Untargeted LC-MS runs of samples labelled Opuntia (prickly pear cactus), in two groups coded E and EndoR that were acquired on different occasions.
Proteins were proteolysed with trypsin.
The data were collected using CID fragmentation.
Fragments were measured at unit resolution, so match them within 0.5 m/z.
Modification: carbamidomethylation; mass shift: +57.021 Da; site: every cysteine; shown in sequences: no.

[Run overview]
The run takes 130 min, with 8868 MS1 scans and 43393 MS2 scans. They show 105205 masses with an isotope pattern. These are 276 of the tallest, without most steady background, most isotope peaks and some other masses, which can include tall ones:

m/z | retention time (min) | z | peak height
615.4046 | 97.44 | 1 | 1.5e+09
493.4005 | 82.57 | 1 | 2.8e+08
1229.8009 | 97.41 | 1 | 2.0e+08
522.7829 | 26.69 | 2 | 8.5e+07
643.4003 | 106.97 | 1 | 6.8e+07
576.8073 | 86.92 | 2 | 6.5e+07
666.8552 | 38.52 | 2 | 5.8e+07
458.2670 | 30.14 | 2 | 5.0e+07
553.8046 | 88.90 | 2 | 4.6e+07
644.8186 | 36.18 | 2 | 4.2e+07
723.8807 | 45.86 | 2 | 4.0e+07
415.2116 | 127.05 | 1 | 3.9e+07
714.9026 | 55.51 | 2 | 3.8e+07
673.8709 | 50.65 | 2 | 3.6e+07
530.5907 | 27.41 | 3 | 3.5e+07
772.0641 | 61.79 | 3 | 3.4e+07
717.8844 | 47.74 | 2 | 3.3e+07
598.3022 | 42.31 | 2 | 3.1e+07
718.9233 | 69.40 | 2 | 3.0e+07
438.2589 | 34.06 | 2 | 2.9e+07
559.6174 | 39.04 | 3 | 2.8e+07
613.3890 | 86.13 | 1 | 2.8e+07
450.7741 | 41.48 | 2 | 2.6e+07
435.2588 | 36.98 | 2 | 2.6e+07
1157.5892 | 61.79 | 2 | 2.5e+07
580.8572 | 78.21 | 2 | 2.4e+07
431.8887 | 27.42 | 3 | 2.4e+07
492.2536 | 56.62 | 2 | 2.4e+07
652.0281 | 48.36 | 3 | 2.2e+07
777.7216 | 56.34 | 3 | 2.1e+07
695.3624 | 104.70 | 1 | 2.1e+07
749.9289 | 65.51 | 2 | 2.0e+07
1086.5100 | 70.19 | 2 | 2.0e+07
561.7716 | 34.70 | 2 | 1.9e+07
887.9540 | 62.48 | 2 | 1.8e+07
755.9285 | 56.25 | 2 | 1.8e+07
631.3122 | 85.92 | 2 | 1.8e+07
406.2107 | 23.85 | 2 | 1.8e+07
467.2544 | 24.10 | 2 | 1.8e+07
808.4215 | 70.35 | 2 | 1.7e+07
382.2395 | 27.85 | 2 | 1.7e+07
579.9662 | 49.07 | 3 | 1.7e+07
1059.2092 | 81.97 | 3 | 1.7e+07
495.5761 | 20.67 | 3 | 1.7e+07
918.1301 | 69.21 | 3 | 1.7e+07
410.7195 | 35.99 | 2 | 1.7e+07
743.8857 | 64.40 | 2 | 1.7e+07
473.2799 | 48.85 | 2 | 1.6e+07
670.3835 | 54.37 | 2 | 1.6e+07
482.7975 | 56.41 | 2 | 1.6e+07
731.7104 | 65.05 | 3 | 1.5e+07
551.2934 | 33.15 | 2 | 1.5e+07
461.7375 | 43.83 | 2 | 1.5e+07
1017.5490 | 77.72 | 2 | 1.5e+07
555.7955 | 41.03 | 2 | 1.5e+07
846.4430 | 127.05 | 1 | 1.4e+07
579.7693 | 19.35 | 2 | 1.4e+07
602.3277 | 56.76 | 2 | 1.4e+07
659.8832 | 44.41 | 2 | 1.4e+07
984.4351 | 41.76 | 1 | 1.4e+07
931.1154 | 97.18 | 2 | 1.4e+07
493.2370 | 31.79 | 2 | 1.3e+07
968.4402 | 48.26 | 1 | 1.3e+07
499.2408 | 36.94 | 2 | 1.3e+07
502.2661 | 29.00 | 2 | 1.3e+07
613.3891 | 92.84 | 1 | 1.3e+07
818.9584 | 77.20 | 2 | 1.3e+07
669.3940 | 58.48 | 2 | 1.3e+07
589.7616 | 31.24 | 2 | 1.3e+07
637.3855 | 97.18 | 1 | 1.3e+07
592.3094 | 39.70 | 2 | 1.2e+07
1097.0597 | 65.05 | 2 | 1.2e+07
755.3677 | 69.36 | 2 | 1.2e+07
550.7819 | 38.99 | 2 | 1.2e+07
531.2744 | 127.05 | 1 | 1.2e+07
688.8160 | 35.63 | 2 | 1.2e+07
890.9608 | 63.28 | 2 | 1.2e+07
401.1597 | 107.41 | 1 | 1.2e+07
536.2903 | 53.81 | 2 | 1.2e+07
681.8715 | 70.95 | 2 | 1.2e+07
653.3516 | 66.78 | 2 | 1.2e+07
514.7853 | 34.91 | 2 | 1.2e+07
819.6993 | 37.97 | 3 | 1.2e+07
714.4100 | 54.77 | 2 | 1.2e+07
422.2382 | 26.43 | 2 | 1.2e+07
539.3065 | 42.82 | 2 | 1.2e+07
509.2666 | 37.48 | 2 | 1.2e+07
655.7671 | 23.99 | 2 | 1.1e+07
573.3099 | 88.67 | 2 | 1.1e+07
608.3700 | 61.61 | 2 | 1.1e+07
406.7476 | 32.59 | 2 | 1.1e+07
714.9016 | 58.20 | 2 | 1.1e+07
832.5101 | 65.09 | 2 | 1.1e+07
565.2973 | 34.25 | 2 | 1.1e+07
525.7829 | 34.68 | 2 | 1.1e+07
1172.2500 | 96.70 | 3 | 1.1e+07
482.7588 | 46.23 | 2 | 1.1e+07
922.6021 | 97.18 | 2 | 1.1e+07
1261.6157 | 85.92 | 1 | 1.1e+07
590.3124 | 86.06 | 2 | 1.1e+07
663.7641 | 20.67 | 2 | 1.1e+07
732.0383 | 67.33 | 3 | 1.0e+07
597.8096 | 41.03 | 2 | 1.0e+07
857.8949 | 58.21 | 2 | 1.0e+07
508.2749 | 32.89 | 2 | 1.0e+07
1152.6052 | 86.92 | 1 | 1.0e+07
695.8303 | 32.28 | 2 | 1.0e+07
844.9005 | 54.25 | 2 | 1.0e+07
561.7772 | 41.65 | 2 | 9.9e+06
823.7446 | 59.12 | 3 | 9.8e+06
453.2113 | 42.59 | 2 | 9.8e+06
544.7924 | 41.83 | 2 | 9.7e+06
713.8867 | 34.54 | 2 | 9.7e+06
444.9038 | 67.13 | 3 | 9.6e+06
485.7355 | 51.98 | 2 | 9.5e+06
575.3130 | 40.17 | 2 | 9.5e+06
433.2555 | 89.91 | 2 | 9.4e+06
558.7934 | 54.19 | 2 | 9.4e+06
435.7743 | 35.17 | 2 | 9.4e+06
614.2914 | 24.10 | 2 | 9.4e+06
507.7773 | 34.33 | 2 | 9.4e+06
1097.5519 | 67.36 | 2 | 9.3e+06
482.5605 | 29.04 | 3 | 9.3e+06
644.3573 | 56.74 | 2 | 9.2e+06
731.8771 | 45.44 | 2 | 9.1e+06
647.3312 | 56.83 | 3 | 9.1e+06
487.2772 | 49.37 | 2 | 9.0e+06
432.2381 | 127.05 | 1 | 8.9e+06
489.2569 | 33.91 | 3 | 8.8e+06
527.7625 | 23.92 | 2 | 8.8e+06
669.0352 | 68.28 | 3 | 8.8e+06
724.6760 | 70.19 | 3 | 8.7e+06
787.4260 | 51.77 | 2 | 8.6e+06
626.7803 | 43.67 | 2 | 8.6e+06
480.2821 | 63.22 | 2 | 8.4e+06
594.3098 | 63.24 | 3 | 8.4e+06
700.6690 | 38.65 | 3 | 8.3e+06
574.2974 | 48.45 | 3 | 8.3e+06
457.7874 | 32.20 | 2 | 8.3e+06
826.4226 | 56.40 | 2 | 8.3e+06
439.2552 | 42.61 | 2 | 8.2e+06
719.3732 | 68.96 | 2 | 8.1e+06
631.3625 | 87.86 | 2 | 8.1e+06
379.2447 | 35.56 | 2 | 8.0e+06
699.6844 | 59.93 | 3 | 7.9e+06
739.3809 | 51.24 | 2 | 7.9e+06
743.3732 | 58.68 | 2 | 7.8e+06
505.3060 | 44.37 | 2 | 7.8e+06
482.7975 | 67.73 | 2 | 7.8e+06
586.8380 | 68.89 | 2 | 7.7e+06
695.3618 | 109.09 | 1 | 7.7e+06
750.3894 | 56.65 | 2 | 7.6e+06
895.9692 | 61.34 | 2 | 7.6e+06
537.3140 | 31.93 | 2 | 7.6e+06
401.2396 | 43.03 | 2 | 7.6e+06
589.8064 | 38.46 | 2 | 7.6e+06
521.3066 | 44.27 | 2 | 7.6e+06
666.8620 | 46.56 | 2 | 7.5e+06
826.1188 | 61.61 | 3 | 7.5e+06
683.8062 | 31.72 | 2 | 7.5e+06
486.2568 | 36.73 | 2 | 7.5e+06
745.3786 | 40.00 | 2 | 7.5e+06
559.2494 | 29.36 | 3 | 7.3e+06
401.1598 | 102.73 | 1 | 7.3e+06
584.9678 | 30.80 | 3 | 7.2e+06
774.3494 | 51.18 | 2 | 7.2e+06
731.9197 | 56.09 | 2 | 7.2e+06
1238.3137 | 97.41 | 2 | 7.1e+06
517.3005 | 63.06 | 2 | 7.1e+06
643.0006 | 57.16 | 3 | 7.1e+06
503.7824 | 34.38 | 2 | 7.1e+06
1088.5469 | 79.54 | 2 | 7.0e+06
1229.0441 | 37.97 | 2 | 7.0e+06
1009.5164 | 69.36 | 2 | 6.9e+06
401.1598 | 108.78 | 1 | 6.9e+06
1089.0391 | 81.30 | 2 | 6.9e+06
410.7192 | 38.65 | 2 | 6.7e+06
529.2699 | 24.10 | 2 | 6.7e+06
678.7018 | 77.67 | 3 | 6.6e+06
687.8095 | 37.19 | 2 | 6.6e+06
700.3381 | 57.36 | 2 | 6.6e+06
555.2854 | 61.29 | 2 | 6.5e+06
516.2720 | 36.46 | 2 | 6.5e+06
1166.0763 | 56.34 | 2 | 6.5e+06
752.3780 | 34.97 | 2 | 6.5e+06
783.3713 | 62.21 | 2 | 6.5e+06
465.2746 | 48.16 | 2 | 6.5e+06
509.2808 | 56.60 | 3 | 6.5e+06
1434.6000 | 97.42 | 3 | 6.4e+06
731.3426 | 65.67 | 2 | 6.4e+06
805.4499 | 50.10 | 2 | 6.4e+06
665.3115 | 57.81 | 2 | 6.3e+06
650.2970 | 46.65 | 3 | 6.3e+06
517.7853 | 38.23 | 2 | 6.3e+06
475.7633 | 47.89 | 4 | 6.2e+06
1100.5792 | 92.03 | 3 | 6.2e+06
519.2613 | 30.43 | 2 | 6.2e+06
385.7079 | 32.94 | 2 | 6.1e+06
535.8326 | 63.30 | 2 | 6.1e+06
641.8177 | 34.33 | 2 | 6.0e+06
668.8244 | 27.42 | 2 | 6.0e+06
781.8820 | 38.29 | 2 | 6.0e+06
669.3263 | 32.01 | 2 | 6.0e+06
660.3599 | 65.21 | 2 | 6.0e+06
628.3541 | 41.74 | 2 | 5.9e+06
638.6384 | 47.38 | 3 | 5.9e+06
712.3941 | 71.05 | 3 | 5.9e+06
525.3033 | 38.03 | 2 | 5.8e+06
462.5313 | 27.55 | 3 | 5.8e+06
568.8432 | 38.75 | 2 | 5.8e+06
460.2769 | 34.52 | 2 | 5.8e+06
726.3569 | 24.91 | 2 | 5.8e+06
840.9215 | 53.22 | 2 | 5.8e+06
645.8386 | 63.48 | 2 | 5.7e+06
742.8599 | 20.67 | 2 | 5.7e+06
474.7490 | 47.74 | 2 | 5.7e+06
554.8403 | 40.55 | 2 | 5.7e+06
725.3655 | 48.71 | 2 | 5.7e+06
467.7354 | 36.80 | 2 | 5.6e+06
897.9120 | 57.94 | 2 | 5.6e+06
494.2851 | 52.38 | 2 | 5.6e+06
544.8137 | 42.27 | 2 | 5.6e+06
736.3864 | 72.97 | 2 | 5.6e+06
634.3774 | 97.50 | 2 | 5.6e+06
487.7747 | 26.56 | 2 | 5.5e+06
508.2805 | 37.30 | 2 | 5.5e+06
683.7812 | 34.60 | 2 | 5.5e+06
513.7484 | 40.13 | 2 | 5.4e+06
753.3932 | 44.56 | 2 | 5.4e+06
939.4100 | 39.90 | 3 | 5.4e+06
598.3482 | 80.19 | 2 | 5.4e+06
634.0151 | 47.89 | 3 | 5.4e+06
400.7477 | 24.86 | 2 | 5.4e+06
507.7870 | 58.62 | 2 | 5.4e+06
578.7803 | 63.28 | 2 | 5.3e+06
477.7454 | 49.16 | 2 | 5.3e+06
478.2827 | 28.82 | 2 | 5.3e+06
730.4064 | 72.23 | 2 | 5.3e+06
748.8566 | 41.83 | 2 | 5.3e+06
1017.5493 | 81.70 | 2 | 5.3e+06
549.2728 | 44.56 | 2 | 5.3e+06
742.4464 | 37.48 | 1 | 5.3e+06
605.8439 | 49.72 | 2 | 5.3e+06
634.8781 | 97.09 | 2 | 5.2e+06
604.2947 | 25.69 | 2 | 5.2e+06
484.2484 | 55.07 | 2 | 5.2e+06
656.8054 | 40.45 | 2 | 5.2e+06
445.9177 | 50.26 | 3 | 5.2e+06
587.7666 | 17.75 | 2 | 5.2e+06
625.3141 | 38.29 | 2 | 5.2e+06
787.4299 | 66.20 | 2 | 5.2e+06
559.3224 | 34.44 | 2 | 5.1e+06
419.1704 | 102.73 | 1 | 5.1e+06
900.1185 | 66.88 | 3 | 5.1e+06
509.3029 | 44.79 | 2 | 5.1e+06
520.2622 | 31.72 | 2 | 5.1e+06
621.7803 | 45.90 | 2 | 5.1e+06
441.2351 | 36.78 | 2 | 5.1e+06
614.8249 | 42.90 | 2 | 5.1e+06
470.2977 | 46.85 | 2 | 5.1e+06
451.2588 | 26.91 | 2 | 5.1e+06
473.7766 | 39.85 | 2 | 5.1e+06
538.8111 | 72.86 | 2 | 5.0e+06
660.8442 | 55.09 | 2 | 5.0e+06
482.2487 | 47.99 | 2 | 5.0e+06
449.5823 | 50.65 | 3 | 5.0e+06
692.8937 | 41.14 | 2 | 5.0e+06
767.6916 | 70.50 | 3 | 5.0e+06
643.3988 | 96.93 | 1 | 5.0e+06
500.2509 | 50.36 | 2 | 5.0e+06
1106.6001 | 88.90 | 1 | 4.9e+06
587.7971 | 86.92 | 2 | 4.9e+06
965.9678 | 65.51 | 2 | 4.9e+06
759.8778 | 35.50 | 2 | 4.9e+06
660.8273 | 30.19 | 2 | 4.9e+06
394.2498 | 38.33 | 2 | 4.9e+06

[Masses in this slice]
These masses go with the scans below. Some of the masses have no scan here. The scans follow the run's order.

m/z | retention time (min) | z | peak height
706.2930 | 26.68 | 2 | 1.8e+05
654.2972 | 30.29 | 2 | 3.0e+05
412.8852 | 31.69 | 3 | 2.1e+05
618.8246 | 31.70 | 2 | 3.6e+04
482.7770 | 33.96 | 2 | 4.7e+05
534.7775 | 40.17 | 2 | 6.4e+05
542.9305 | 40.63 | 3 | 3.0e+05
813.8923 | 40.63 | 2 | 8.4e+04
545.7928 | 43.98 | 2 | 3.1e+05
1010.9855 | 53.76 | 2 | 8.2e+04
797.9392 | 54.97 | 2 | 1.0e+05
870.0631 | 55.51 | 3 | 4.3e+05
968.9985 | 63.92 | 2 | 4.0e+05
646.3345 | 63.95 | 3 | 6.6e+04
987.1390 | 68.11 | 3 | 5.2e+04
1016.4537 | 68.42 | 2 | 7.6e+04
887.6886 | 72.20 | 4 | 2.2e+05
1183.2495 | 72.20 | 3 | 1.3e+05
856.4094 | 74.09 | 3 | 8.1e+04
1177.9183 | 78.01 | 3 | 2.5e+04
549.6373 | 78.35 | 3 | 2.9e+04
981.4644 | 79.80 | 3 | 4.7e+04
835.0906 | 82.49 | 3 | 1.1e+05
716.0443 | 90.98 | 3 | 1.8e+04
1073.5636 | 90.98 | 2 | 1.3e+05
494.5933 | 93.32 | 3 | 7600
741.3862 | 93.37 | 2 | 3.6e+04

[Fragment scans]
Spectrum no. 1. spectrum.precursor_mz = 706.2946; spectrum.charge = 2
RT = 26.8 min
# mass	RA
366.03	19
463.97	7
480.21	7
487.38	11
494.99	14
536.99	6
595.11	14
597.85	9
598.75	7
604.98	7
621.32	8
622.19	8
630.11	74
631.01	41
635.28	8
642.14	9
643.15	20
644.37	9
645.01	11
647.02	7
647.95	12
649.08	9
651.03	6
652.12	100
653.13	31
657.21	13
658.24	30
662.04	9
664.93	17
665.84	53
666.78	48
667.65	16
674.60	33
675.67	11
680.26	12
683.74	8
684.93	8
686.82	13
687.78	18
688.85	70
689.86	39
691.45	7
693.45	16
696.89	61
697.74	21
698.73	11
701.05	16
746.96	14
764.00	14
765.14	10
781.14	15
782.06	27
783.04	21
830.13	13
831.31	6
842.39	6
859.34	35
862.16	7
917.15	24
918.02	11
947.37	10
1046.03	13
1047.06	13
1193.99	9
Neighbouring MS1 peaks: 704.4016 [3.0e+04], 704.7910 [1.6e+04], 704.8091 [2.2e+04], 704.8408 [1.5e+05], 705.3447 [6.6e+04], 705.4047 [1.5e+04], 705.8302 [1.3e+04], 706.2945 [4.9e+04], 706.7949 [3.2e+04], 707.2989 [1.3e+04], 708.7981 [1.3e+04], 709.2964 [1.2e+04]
Interpretation: M[Oxidation]AFESEAPQDDR (confidence 0.99)
What each peak is: 630.11 is y5, 696.89 is parent-H2O 2+, 782.06 is b7, 917.15 is y8, 366.03 is b3, 701.05 is y6, 764.00 is b7-H2O, 494.99 is b4, 830.13 is y7, 918.02 is y8 M+1, 862.16 is b8-NH3, 831.31 is y7 M+1

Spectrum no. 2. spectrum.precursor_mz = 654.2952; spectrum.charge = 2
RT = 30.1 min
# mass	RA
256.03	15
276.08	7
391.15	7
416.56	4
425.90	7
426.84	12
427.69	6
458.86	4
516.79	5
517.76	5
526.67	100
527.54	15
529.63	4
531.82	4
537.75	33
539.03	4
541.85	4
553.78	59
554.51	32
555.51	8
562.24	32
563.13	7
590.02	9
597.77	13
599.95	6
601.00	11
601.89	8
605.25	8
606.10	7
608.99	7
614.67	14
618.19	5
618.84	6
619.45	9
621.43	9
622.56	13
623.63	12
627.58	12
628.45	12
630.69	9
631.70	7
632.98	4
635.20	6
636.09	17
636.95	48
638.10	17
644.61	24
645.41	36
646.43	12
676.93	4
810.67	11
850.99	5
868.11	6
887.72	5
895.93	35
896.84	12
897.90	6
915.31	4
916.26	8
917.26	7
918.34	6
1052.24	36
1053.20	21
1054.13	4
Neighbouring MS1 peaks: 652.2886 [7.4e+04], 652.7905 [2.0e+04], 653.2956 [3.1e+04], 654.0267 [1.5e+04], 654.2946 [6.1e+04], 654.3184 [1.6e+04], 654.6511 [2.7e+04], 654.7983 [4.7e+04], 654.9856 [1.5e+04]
Interpretation: [Acetyl]-AAAPEGSQYDTR (confidence 0.95)
What each peak is: 526.67 is y9 2+, 1052.24 is y9, 645.41 is parent-H2O 2+, 562.24 is y10 2+, 1053.20 is y9 M+1, 256.03 is b3, 597.77 is y11 2+, 391.15 is y3, 276.08 is y2, 539.03 is b6

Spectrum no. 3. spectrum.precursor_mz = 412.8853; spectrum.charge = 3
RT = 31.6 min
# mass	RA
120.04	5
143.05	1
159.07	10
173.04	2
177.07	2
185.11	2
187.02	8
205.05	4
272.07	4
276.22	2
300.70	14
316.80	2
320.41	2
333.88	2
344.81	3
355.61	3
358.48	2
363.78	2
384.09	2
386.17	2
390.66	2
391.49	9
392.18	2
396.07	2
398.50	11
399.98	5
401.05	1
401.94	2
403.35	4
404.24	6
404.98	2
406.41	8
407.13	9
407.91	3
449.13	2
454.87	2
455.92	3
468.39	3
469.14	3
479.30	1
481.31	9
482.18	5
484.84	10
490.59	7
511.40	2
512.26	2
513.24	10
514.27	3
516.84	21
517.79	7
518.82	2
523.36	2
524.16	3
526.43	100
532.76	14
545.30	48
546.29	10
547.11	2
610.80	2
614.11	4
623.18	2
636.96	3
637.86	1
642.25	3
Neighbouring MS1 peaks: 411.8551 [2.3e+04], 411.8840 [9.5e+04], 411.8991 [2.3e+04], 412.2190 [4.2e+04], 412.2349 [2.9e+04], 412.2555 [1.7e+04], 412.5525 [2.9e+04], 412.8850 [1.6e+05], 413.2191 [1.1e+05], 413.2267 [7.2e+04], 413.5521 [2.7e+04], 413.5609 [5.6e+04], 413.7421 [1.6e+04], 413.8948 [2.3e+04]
Interpretation: FGAM[Oxidation]VDSLKPR (confidence 0.99)
What each peak is: 545.30 is y10 2+, 516.84 is y9 2+, 300.70 is y5 2+, 513.24 is y4, 481.31 is y8 2+, 407.13 is parent-H2O 3+, 187.02 is b2-H2O, 272.07 is y2, 205.05 is b2, 514.27 is y4 M+1

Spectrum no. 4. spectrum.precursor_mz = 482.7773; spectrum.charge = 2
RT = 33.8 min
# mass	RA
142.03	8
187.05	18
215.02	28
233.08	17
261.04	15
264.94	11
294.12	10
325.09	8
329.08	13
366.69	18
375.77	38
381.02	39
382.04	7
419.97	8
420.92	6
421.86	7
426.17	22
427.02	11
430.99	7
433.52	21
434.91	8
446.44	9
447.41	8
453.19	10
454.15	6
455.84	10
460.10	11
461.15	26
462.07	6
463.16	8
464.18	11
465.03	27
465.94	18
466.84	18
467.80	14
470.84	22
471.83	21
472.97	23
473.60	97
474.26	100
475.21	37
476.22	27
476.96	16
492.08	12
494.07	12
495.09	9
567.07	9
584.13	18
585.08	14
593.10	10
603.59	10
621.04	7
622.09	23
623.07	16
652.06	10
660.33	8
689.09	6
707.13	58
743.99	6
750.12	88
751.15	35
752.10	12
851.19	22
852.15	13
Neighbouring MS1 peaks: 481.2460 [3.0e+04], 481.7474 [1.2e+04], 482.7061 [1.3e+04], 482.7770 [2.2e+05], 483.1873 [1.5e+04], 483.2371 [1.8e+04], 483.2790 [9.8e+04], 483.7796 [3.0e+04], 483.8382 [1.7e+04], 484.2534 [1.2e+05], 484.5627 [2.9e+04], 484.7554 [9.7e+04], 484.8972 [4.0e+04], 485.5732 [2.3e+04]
Interpretation: ITQQLSFK (confidence 0.85)
What each peak is: 473.60 is parent-H2O 2+, 750.12 is y6, 381.02 is y3, 375.77 is y6 2+, 751.15 is y6 M+1, 215.02 is b2, 622.09 is y5, 851.19 is y7, 426.17 is y7 2+, 584.13 is b5, 852.15 is y7 M+1, 494.07 is y4, 567.07 is b5-NH3, 325.09 is b3-H2O, 382.04 is y3 M+1

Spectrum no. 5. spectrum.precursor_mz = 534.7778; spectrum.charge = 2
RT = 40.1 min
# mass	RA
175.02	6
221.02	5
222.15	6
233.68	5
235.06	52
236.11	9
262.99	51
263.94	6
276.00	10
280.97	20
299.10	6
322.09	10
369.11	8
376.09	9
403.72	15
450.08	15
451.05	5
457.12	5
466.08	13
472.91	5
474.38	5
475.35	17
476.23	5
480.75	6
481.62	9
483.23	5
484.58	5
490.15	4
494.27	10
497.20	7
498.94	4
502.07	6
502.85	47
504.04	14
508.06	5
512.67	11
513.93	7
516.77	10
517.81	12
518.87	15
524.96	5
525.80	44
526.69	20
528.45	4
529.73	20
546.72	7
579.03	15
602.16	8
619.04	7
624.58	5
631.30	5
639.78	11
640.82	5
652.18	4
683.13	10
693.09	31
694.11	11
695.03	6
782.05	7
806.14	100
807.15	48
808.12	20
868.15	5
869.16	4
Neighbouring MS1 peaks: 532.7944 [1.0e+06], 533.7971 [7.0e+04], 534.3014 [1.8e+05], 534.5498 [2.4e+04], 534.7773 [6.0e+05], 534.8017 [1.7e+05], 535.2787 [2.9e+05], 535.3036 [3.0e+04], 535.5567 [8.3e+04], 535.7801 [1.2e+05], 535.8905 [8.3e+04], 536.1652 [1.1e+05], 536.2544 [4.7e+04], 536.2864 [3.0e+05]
Interpretation: YVLNEQFR (confidence 0.99)
What each peak is: 806.14 is y6, 235.06 is a2, 262.99 is b2, 807.15 is y6 M+1, 525.80 is parent-H2O 2+, 693.09 is y5, 403.72 is y6 2+, 450.08 is y3, 579.03 is y4, 694.11 is y5 M+1, 322.09 is y2, 376.09 is b3, 602.16 is b5-NH3, 619.04 is b5, 175.02 is y1, 451.05 is y3 M+1, 490.15 is b4

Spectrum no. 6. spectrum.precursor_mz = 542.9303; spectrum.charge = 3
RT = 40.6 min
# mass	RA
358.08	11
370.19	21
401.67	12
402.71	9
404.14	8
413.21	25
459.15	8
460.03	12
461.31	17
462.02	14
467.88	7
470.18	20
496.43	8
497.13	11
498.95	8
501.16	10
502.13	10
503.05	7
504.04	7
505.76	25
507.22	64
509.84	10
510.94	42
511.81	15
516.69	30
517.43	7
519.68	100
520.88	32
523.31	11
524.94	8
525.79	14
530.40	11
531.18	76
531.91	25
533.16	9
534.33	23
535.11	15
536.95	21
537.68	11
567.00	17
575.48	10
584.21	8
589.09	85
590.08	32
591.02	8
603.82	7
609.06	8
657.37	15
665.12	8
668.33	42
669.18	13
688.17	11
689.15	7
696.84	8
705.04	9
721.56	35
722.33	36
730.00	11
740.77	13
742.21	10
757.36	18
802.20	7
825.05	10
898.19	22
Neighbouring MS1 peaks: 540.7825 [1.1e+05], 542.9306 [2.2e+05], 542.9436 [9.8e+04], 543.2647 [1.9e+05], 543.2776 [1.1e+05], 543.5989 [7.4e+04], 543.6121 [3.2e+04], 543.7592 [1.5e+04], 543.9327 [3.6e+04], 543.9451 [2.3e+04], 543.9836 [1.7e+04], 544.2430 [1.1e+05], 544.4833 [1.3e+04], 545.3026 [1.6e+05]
Interpretation: VHGWETDNVEEIAK (confidence 0.99)
What each peak is: 519.68 is b9 2+, 589.09 is y5, 510.94 is b9-H2O 2+, 590.08 is y5 M+1, 413.21 is b7 2+, 470.18 is b8 2+, 740.77 is b13 2+, 401.67 is y7 2+, 509.84 is y9 2+, 459.15 is y8 2+, 584.21 is b10 2+

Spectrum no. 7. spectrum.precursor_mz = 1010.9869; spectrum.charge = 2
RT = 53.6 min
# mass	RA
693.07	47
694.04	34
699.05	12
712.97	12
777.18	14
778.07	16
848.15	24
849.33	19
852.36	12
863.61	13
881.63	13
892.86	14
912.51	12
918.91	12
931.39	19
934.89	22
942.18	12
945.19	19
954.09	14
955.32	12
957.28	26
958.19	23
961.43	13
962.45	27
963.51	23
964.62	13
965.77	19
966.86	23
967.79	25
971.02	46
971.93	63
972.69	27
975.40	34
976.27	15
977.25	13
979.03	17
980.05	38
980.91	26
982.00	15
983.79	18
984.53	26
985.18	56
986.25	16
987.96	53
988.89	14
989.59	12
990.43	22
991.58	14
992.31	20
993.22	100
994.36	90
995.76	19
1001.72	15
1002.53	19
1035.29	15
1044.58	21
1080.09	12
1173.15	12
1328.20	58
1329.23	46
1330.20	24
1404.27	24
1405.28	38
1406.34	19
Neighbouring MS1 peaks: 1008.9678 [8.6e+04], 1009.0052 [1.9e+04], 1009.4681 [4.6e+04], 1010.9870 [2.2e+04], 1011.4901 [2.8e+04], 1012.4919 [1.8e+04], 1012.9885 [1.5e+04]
Interpretation: NSQGETPLDCAPVTLQYK (confidence 0.60)
What each peak is: 954.09 is y17 2+

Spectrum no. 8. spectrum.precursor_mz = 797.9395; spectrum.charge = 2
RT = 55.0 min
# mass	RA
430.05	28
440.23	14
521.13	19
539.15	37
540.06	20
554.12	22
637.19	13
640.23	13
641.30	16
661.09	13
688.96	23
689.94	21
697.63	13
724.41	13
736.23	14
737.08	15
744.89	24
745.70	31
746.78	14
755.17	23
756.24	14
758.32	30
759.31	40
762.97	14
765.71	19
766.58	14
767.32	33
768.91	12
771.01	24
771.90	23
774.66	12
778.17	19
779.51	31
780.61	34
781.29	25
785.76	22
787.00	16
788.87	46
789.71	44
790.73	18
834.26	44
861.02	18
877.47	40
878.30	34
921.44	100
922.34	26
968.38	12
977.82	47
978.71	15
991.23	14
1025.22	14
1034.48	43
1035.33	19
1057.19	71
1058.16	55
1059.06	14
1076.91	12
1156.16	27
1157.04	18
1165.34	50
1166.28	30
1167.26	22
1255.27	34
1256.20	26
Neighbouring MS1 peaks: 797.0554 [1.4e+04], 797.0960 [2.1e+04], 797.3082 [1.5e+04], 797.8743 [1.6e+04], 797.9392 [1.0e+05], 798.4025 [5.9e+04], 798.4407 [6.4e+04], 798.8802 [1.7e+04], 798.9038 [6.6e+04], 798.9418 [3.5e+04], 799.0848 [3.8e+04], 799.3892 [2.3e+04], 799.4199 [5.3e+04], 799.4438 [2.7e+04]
Interpretation: AEQTPEALDPIIVAK (confidence 0.60)
What each peak is: 1165.34 is y11 or b11, 788.87 is parent-H2O 2+, 430.05 is y4 or b4, 755.17 is y7, 756.24 is y7 M+1, 640.23 is y6

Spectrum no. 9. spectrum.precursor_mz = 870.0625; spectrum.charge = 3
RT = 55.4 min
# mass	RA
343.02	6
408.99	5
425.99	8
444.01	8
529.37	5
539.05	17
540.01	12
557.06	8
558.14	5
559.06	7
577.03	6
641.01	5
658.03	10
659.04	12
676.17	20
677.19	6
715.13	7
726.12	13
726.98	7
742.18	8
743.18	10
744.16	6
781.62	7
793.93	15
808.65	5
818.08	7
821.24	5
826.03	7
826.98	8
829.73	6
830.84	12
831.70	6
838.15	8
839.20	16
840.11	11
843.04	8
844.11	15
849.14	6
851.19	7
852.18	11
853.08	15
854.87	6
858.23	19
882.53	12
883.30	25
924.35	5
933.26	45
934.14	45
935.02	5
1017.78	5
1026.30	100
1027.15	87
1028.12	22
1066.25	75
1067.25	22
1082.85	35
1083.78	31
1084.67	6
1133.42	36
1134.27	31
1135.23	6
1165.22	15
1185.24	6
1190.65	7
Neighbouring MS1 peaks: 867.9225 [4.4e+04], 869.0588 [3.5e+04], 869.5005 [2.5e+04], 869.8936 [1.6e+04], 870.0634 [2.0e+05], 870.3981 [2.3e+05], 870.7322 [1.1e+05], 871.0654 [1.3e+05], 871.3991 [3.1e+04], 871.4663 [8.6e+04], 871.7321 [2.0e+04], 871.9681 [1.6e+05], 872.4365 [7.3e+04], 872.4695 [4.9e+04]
Interpretation: DNLTLWTSDMQDDGADEIKEPSK (confidence 0.55); else DNLTLWTSDM[Oxidation]QDDGADEIKEAPK (confidence 0.35)
More than one peptide fits the precursor and some of the fragments.
What each peak is for the leading candidate: 1026.30 is y18 2+, 1066.25 is b19-H2O 2+, 933.26 is y17 2+, 1133.42 is y20 2+, 1082.85 is y19 2+, 883.30 is y16 2+, 839.20 is y15 2+, 793.93 is y21 3+, 743.18 is b6, 557.06 is b5, 444.01 is b4, 744.16 is b6 M+1, 343.02 is b3

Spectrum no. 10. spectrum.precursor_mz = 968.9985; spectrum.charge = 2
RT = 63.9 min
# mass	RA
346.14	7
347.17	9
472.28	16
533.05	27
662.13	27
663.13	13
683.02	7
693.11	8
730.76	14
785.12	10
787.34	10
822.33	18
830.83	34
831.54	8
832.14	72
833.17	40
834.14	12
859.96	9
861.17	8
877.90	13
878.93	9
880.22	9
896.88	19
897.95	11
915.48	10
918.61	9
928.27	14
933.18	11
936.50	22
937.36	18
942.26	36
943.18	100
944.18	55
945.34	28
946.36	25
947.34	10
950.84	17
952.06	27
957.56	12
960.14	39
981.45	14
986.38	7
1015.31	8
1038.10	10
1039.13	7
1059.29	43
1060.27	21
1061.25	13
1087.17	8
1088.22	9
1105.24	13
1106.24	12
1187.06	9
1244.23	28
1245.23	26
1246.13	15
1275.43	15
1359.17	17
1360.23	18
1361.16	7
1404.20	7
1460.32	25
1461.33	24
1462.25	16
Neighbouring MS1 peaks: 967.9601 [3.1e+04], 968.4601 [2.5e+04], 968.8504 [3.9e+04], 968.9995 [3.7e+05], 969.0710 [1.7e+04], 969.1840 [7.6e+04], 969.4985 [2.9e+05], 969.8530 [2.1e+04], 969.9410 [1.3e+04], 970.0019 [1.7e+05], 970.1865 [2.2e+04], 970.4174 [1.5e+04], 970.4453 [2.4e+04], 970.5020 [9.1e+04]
Interpretation: LYSITDGQVQGLEGELSK (confidence 0.99)
What each peak is: 943.18 is y9-NH3, 832.14 is y8, 944.18 is y9-NH3 M+1, 1059.29 is y10, 833.17 is y8 M+1, 830.83 is y16 2+, 1244.23 is y12, 533.05 is y5, 662.13 is y6, 1245.23 is y12 M+1, 1460.32 is y14, 1060.27 is y10 M+1, 1275.43 is b12, 730.76 is y14 2+, 1105.24 is b10, 663.13 is y6 M+1, 787.34 is y15 2+, 347.17 is y3, 1088.22 is b10-NH3, 693.11 is b6, 1087.17 is b10-H2O, 1404.20 is b13

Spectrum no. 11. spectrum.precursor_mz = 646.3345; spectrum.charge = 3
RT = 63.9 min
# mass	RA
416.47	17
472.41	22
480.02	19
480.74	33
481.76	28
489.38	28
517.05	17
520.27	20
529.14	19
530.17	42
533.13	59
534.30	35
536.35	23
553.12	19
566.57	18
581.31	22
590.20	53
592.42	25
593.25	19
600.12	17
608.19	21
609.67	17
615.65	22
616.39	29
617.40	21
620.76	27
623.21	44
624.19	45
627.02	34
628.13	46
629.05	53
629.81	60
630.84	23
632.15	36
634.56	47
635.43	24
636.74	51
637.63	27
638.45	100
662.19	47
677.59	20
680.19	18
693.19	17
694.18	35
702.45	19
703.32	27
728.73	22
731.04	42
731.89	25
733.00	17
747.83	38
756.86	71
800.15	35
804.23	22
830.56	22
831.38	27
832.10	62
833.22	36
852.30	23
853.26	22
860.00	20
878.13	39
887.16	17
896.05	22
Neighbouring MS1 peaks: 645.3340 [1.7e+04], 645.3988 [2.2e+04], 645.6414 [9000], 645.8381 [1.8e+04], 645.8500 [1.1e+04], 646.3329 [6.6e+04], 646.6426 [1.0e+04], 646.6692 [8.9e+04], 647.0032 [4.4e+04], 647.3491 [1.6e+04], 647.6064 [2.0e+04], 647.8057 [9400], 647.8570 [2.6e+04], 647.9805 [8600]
Same neutral mass as scan 10, at another charge and at about the same time. The peaks in common include that scan's b6, y5, y6 and y8.
Interpretation: LYSITDGQVQGLEGELSK (confidence 0.99)
What each peak is: 638.45 is b12 2+, 832.10 is y8, 533.13 is y5, 662.19 is y6, 623.21 is y12 2+, 530.17 is y10 2+, 731.04 is y14 2+ or b14 2+, 878.13 is b8, 833.22 is y8 M+1, 480.74 is y9 2+, 489.38 is b9 2+, 852.30 is b16 2+, 896.05 is b17 2+, 553.12 is b10 2+, 680.19 is y13 2+, 693.19 is b6

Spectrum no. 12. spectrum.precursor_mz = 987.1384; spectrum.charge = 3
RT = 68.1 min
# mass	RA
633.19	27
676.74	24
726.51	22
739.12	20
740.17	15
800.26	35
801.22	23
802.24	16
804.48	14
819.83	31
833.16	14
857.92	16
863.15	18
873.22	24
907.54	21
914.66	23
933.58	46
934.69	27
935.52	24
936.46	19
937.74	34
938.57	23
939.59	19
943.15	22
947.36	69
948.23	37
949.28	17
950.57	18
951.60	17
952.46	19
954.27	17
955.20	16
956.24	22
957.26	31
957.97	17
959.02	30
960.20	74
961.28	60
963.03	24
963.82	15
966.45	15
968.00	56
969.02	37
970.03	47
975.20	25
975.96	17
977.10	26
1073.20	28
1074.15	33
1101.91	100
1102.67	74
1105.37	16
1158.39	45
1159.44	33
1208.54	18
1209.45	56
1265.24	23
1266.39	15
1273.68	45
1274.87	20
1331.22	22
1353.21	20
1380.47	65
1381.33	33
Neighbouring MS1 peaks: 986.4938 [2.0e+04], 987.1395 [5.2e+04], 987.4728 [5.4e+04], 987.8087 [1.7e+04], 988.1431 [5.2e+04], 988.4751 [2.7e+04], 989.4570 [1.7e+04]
Interpretation: QATLETLGYLCEEVSPDVVDQDHVNK (confidence 0.99)
What each peak is: 1101.91 is y19 2+, 1380.47 is y24 2+, 1209.45 is y21 2+, 1158.39 is y20 2+, 1273.68 is y22 2+, 726.51 is y13 2+, 954.27 is y8 or b17 2+, 804.48 is b14 2+

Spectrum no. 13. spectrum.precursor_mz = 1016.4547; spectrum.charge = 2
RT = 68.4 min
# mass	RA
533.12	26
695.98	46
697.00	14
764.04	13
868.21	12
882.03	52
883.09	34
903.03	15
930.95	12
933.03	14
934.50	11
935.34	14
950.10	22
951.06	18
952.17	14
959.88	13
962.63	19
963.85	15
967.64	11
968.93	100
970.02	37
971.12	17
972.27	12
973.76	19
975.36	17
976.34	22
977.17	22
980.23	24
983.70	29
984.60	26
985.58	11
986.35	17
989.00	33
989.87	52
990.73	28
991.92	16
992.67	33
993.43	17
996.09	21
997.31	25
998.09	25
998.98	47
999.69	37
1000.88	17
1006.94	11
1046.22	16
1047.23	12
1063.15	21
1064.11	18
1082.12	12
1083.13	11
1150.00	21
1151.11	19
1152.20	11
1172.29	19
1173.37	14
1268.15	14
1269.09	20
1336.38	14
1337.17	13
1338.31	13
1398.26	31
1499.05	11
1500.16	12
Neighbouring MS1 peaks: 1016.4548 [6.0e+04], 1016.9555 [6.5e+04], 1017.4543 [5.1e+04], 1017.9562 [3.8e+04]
Interpretation: NLYIMEDALSGEYGEDGR (confidence 0.90)
What each peak is: 968.93 is y9, 882.03 is y8, 695.98 is y6, 970.02 is y9 M+1, 883.09 is y8 M+1, 533.12 is y5, 950.10 is b8, 1063.15 is b9, 1064.11 is b9 M+1, 1046.22 is b9-NH3, 1336.38 is b12, 697.00 is y6 M+1, 933.03 is b8-NH3, 1268.15 is y12, 764.04 is b6, 1082.12 is y10, 1047.23 is b9-NH3 M+1

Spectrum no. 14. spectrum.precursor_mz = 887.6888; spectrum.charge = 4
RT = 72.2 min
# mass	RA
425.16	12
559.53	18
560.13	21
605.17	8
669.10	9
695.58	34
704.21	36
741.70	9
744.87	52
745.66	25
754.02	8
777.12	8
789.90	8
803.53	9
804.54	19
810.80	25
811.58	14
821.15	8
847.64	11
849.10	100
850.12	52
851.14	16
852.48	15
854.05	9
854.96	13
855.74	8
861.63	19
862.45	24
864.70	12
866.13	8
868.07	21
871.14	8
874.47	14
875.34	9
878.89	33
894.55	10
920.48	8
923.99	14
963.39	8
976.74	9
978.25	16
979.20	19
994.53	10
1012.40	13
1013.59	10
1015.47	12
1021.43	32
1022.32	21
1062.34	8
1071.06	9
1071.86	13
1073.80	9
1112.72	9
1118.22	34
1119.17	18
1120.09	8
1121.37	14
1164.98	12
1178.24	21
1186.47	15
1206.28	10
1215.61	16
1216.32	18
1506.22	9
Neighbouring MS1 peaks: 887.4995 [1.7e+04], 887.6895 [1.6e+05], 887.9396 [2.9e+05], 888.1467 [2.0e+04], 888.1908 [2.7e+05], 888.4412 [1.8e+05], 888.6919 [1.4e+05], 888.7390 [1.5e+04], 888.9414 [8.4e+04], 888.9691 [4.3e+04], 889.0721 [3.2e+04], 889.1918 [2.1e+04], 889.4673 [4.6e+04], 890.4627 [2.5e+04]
Interpretation: [Acetyl]-SAAAAVRPLVTVQTVDSDM[Oxidation]ATDATPTAPFPDVM[Oxidation]K (confidence 0.99)
What each peak is: 849.10 is y7, 850.12 is y7 M+1, 704.21 is b14 2+, 1118.22 is y10, 1021.43 is b20 2+ or y19 2+, 1178.24 is b12, 1119.17 is y10 M+1, 559.53 is y10 2+, 1215.61 is b24 2+, 978.25 is b10, 1121.37 is y21 2+, 854.96 is b17 2+, 1071.86 is b21 2+, 425.16 is y7 2+, 1164.98 is b23 2+, 1206.28 is b24-H2O 2+, 669.10 is b7, 976.74 is b19-H2O 2+, 1071.06 is y20 2+, 920.48 is y17 2+ or y8, 605.17 is y5

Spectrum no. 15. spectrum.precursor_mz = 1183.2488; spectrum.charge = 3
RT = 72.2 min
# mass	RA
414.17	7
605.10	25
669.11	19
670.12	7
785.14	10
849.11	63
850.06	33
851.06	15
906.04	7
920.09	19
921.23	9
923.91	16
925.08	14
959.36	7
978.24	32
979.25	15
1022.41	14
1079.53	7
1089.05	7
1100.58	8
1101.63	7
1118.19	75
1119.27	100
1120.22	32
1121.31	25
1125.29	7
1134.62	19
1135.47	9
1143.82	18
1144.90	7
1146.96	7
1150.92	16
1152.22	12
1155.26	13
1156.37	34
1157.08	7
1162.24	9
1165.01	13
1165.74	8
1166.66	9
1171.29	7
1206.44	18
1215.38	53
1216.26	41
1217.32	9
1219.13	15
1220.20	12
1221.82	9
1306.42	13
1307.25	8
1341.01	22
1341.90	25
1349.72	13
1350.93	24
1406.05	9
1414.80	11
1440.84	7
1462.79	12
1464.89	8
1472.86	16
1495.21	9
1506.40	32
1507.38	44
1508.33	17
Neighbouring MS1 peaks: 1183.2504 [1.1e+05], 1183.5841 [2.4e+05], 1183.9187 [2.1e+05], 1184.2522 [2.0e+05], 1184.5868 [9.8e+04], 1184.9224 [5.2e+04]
Same neutral mass as scan 14, at another charge and at about the same time. Shared peaks include scan 14's b7, b10, b23 2+, b24 2+, y5, y7 and y10.
Interpretation: [Acetyl]-SAAAAVRPLVTVQTVDSDM[Oxidation]ATDATPTAPFPDVM[Oxidation]K (confidence 0.90)
What each peak is: 1118.19 is y10, 849.11 is y7, 1215.38 is b24 2+, 1156.37 is b23-NH3 2+ or b23-H2O 2+, 850.06 is y7 M+1, 978.24 is b10, 1506.40 is y14, 605.10 is y5, 1341.01 is b27-H2O 2+, 669.11 is b7, 920.09 is y8 or y17 2+, 1206.44 is b24-H2O 2+, 979.25 is b10 M+1, 1219.13 is y11, 1306.42 is b13, 1165.01 is b23 2+, 1349.72 is b27 2+, 1220.20 is y11 M+1, 1307.25 is b13 M+1, 670.12 is b7 M+1, 1079.53 is b11

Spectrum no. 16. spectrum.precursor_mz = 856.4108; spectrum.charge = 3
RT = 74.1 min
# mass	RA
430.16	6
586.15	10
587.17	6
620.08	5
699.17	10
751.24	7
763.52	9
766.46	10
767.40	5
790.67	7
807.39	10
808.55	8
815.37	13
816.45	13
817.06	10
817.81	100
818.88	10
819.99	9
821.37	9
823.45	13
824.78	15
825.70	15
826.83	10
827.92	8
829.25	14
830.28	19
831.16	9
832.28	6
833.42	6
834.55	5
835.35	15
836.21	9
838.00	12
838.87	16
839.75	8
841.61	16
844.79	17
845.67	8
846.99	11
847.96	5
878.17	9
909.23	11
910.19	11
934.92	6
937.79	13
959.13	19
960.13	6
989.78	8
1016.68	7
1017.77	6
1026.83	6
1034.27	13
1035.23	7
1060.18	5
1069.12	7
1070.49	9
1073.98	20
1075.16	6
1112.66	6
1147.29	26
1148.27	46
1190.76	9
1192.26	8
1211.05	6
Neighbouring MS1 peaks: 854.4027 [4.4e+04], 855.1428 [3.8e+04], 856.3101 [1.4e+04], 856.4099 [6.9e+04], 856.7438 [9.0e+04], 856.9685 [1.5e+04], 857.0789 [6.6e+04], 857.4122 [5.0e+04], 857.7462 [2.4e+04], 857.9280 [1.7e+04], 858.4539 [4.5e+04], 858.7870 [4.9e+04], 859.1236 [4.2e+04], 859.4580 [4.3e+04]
Interpretation: WSFDDVTVHDM[Oxidation]ALGDYIGVSPVK (confidence 0.99)
What each peak is: 1147.29 is y11 or y21 2+, 1073.98 is y20 2+, 1034.27 is y10, 909.23 is y17 2+, 586.15 is y6, 699.17 is y7, 1190.76 is y22 2+, 1035.23 is y10 M+1, 934.92 is b16 2+, 430.16 is y4, 1211.05 is b22 2+

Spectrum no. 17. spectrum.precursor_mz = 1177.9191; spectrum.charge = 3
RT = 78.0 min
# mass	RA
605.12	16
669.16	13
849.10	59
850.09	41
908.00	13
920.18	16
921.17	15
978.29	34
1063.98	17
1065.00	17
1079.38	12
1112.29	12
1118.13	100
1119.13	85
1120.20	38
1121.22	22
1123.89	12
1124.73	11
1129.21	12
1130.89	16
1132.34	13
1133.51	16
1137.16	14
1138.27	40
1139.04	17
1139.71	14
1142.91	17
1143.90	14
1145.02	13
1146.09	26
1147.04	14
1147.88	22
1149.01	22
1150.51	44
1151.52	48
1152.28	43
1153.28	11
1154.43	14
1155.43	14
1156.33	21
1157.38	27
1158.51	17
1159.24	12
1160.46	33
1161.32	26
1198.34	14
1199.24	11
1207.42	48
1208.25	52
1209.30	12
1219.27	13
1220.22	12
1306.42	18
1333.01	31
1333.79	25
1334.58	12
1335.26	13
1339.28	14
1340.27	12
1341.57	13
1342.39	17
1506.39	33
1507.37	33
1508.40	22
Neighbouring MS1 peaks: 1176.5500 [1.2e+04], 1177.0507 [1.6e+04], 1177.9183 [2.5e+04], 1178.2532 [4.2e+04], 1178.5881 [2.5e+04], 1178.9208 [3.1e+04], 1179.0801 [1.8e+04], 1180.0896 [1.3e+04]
Against scan 15, the neutral mass is about 15.99 Da lighter. Recurring here: scan 15's b7, b10, b11, y5, y7, y10, y11 and y14. Shifted by that mass, divided by the ion's charge: scan 15's b24 2+ to 1207.42.
Interpretation: [Acetyl]-SAAAAVRPLVTVQTVDSDMATDATPTAPFPDVM[Oxidation]K (confidence 0.90)
What each peak is: 1118.13 is y10, 1119.13 is y10 M+1, 849.10 is y7, 1207.42 is b24 2+, 850.09 is y7 M+1, 978.29 is b10, 1160.46 is b12-H2O, 1507.37 is y14 M+1, 1506.39 is y14, 1333.01 is b27-H2O 2+, 1161.32 is b12-H2O M+1, 1147.88 is b23-H2O 2+, 1306.42 is b13 or b26 2+, 1342.39 is b27 2+, 1063.98 is b21 2+ or y30 3+, 920.18 is y8, 605.12 is y5, 1198.34 is b24-H2O 2+, 1219.27 is y11, 669.16 is b7, 1220.22 is y11 M+1, 1079.38 is b11, 1112.29 is b22-H2O 2+

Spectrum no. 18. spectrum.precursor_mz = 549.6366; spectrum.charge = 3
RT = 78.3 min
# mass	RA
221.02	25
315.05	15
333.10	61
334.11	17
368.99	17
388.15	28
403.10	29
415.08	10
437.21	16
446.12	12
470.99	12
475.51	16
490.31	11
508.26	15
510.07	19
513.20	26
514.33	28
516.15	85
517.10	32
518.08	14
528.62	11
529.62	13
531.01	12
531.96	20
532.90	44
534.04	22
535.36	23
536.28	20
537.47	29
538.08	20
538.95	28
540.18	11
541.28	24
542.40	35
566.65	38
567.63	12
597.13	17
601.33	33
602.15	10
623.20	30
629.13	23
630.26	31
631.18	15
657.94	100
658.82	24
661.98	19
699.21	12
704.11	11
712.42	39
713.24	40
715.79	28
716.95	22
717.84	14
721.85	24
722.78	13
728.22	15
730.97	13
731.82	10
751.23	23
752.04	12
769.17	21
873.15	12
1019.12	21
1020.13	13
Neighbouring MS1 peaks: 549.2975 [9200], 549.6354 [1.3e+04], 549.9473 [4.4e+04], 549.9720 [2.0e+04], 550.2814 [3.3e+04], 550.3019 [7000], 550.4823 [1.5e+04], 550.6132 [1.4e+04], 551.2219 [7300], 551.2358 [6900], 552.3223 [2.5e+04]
Interpretation: SVDLTVDLSSALLGTR (confidence 0.99)
What each peak is: 657.94 is b13 2+, 516.15 is b5, 333.10 is y3, 566.65 is y11 2+, 601.33 is b12 2+, 517.10 is b5 M+1, 630.26 is y6, 541.28 is y5-H2O, 315.05 is y3-H2O, 631.18 is y6 M+1, 730.97 is y14 2+, 446.12 is y4, 415.08 is b4

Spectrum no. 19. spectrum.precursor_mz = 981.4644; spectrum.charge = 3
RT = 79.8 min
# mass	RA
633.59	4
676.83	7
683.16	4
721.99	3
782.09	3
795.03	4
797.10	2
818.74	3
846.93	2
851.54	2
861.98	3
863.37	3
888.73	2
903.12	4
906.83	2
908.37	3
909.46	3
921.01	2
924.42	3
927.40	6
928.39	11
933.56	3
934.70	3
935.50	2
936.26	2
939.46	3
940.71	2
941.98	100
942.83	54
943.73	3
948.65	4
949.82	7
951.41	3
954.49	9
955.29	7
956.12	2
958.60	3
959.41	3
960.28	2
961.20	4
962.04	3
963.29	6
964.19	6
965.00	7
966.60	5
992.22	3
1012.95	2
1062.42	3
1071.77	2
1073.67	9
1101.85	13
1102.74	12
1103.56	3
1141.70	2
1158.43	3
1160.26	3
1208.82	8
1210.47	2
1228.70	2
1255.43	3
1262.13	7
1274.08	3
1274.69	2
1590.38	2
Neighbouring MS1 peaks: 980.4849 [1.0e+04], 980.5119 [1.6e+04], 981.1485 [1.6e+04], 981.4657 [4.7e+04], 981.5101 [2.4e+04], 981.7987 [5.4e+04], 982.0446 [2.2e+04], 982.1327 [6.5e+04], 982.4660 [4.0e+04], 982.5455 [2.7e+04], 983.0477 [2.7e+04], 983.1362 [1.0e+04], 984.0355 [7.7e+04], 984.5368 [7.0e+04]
Interpretation: [Gln->pyro-Glu]-QATLETLGYLCEEVSPDVVDQDHVNK (confidence 0.90)
What each peak is: 1101.85 is y19 2+ or b20 2+, 1073.67 is y18 2+ or b10, 954.49 is y8, 955.29 is y8 M+1

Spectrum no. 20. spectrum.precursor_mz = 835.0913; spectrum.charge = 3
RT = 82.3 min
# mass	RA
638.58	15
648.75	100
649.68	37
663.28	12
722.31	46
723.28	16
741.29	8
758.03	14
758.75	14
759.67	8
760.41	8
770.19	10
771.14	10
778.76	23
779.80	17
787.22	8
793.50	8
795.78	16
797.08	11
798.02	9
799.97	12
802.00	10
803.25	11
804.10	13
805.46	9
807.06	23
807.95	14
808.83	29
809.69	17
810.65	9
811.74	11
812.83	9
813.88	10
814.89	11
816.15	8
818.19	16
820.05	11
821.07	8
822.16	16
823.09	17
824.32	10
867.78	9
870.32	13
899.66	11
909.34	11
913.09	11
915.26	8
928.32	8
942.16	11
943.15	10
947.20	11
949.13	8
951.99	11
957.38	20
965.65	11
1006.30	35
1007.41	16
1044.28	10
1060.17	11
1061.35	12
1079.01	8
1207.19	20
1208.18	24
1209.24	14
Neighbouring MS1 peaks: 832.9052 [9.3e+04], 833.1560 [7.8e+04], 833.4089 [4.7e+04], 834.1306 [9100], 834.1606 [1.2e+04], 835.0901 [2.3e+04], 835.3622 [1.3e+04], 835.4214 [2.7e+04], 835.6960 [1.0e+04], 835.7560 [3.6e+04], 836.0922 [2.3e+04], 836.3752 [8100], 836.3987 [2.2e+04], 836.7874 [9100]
Interpretation: LSDIEEFILM[Oxidation]PNVANLQNVGDR (confidence 0.60)
What each peak is: 648.75 is y12 2+, 722.31 is y13 2+, 1079.01 is b19 2+

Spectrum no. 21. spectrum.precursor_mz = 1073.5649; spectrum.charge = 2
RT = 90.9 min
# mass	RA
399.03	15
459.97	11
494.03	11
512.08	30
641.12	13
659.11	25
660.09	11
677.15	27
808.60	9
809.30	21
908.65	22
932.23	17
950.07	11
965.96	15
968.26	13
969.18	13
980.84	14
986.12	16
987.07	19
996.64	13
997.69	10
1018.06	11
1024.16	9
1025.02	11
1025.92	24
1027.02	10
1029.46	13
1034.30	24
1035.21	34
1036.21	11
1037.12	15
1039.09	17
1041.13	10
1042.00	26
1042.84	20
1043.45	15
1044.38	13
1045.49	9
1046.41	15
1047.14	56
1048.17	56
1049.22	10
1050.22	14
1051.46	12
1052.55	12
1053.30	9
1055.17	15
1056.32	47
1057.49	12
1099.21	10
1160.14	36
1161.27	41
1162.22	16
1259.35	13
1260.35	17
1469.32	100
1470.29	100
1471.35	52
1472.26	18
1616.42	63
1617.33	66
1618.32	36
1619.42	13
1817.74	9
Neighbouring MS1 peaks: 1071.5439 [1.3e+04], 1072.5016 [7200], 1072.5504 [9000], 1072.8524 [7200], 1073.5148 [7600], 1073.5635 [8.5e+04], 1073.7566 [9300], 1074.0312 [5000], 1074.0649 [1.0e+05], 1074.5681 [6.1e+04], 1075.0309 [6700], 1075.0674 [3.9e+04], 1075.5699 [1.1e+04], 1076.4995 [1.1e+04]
Interpretation: DTISIFPLVLDEEDVEAIK (confidence 0.99)
What each peak is: 1470.29 is y13 M+1, 1469.32 is y13, 1617.33 is y14 M+1, 1616.42 is y14, 1047.14 is y9, 1160.14 is y10, 512.08 is b5-H2O, 677.15 is b6, 659.11 is b6-H2O, 908.65 is y16 2+, 932.23 is y8, 986.12 is b9, 399.03 is b4-H2O, 1259.35 is y11, 968.26 is b9-H2O, 660.09 is b6-H2O M+1, 459.97 is y4, 1099.21 is b10, 808.60 is y14 2+

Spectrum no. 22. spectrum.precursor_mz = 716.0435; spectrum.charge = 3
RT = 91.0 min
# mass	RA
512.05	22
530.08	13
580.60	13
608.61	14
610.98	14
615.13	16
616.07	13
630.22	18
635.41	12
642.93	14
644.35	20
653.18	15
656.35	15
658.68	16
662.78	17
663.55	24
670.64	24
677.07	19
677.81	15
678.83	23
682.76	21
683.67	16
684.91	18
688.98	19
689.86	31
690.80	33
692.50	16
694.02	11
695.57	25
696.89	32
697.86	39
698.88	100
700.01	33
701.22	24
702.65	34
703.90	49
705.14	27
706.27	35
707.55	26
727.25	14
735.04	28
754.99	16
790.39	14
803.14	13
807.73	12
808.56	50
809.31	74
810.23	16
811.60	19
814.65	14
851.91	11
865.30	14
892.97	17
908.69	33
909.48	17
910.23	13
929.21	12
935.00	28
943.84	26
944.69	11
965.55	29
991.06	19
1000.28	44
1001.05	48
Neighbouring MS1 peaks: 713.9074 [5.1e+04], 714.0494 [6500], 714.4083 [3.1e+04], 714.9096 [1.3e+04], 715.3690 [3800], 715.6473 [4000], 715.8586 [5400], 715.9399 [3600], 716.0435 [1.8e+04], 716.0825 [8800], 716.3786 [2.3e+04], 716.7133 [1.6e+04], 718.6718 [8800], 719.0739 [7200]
Interpretation: DTISIFPLVLDEEDVEAIK (confidence 0.90)
What each peak is: 809.31 is y14 2+, 908.69 is b16 2+, 965.55 is y17 2+

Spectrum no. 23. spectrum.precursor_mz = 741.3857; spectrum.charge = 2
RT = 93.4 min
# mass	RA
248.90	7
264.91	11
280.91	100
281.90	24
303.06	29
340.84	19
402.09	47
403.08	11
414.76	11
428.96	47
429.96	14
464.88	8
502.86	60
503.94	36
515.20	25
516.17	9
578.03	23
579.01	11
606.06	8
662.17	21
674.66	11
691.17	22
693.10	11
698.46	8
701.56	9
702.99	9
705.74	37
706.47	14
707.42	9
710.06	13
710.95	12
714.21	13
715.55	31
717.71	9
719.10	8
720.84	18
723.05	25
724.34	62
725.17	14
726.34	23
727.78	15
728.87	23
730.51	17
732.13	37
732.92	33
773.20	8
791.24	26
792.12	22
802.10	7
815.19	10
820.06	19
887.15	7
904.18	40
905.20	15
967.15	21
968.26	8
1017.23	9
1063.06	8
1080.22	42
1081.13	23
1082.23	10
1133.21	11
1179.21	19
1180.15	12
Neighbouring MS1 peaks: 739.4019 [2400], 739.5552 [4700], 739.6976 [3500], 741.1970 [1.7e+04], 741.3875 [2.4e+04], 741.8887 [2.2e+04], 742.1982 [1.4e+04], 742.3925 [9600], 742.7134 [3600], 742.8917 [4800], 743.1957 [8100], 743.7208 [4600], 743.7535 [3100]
Interpretation: DYADILEFLVQR (confidence 0.99)
What each peak is: 402.09 is y3, 1080.22 is b9, 904.18 is y7, 732.13 is parent-H2O 2+, 303.06 is y2, 791.24 is y6, 515.20 is y4, 1081.13 is b9 M+1, 578.03 is b5, 691.17 is b6, 967.15 is b8, 662.17 is y5, 1179.21 is b10, 820.06 is b7, 905.20 is y7 M+1, 1180.15 is b10 M+1, 579.01 is b5 M+1, 403.08 is y3 M+1, 1017.23 is y8, 516.17 is y4 M+1, 464.88 is b4, 968.26 is b8 M+1, 773.20 is y6-H2O, 887.15 is y7-NH3, 802.10 is b7-H2O

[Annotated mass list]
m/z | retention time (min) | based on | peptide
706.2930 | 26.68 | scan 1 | M[Oxidation]AFESEAPQDDR
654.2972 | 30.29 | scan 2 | [Acetyl]-AAAPEGSQYDTR
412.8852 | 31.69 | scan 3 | FGAM[Oxidation]VDSLKPR
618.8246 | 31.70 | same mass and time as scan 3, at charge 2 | FGAM[Oxidation]VDSLKPR
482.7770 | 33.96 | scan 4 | ITQQLSFK
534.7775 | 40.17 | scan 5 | YVLNEQFR
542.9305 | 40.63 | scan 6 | VHGWETDNVEEIAK
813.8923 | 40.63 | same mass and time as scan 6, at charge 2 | VHGWETDNVEEIAK
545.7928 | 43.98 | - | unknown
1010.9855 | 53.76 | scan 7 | NSQGETPLDCAPVTLQYK (uncertain)
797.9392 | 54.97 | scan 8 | AEQTPEALDPIIVAK (uncertain)
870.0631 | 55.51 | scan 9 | DNLTLWTSDMQDDGADEIKEPSK (uncertain)
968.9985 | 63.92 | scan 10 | LYSITDGQVQGLEGELSK
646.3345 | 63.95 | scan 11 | LYSITDGQVQGLEGELSK
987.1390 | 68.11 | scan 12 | QATLETLGYLCEEVSPDVVDQDHVNK
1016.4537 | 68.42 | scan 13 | NLYIMEDALSGEYGEDGR
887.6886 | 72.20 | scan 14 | [Acetyl]-SAAAAVRPLVTVQTVDSDM[Oxidation]ATDATPTAPFPDVM[Oxidation]K
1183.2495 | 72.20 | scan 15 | [Acetyl]-SAAAAVRPLVTVQTVDSDM[Oxidation]ATDATPTAPFPDVM[Oxidation]K
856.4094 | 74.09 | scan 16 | WSFDDVTVHDM[Oxidation]ALGDYIGVSPVK
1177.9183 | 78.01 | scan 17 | [Acetyl]-SAAAAVRPLVTVQTVDSDMATDATPTAPFPDVM[Oxidation]K
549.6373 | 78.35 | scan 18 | SVDLTVDLSSALLGTR
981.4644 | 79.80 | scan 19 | [Gln->pyro-Glu]-QATLETLGYLCEEVSPDVVDQDHVNK
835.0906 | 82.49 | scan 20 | LSDIEEFILM[Oxidation]PNVANLQNVGDR (uncertain)
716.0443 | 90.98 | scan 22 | DTISIFPLVLDEEDVEAIK
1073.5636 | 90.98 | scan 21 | DTISIFPLVLDEEDVEAIK
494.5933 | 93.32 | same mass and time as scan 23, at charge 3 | DYADILEFLVQR
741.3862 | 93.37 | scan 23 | DYADILEFLVQR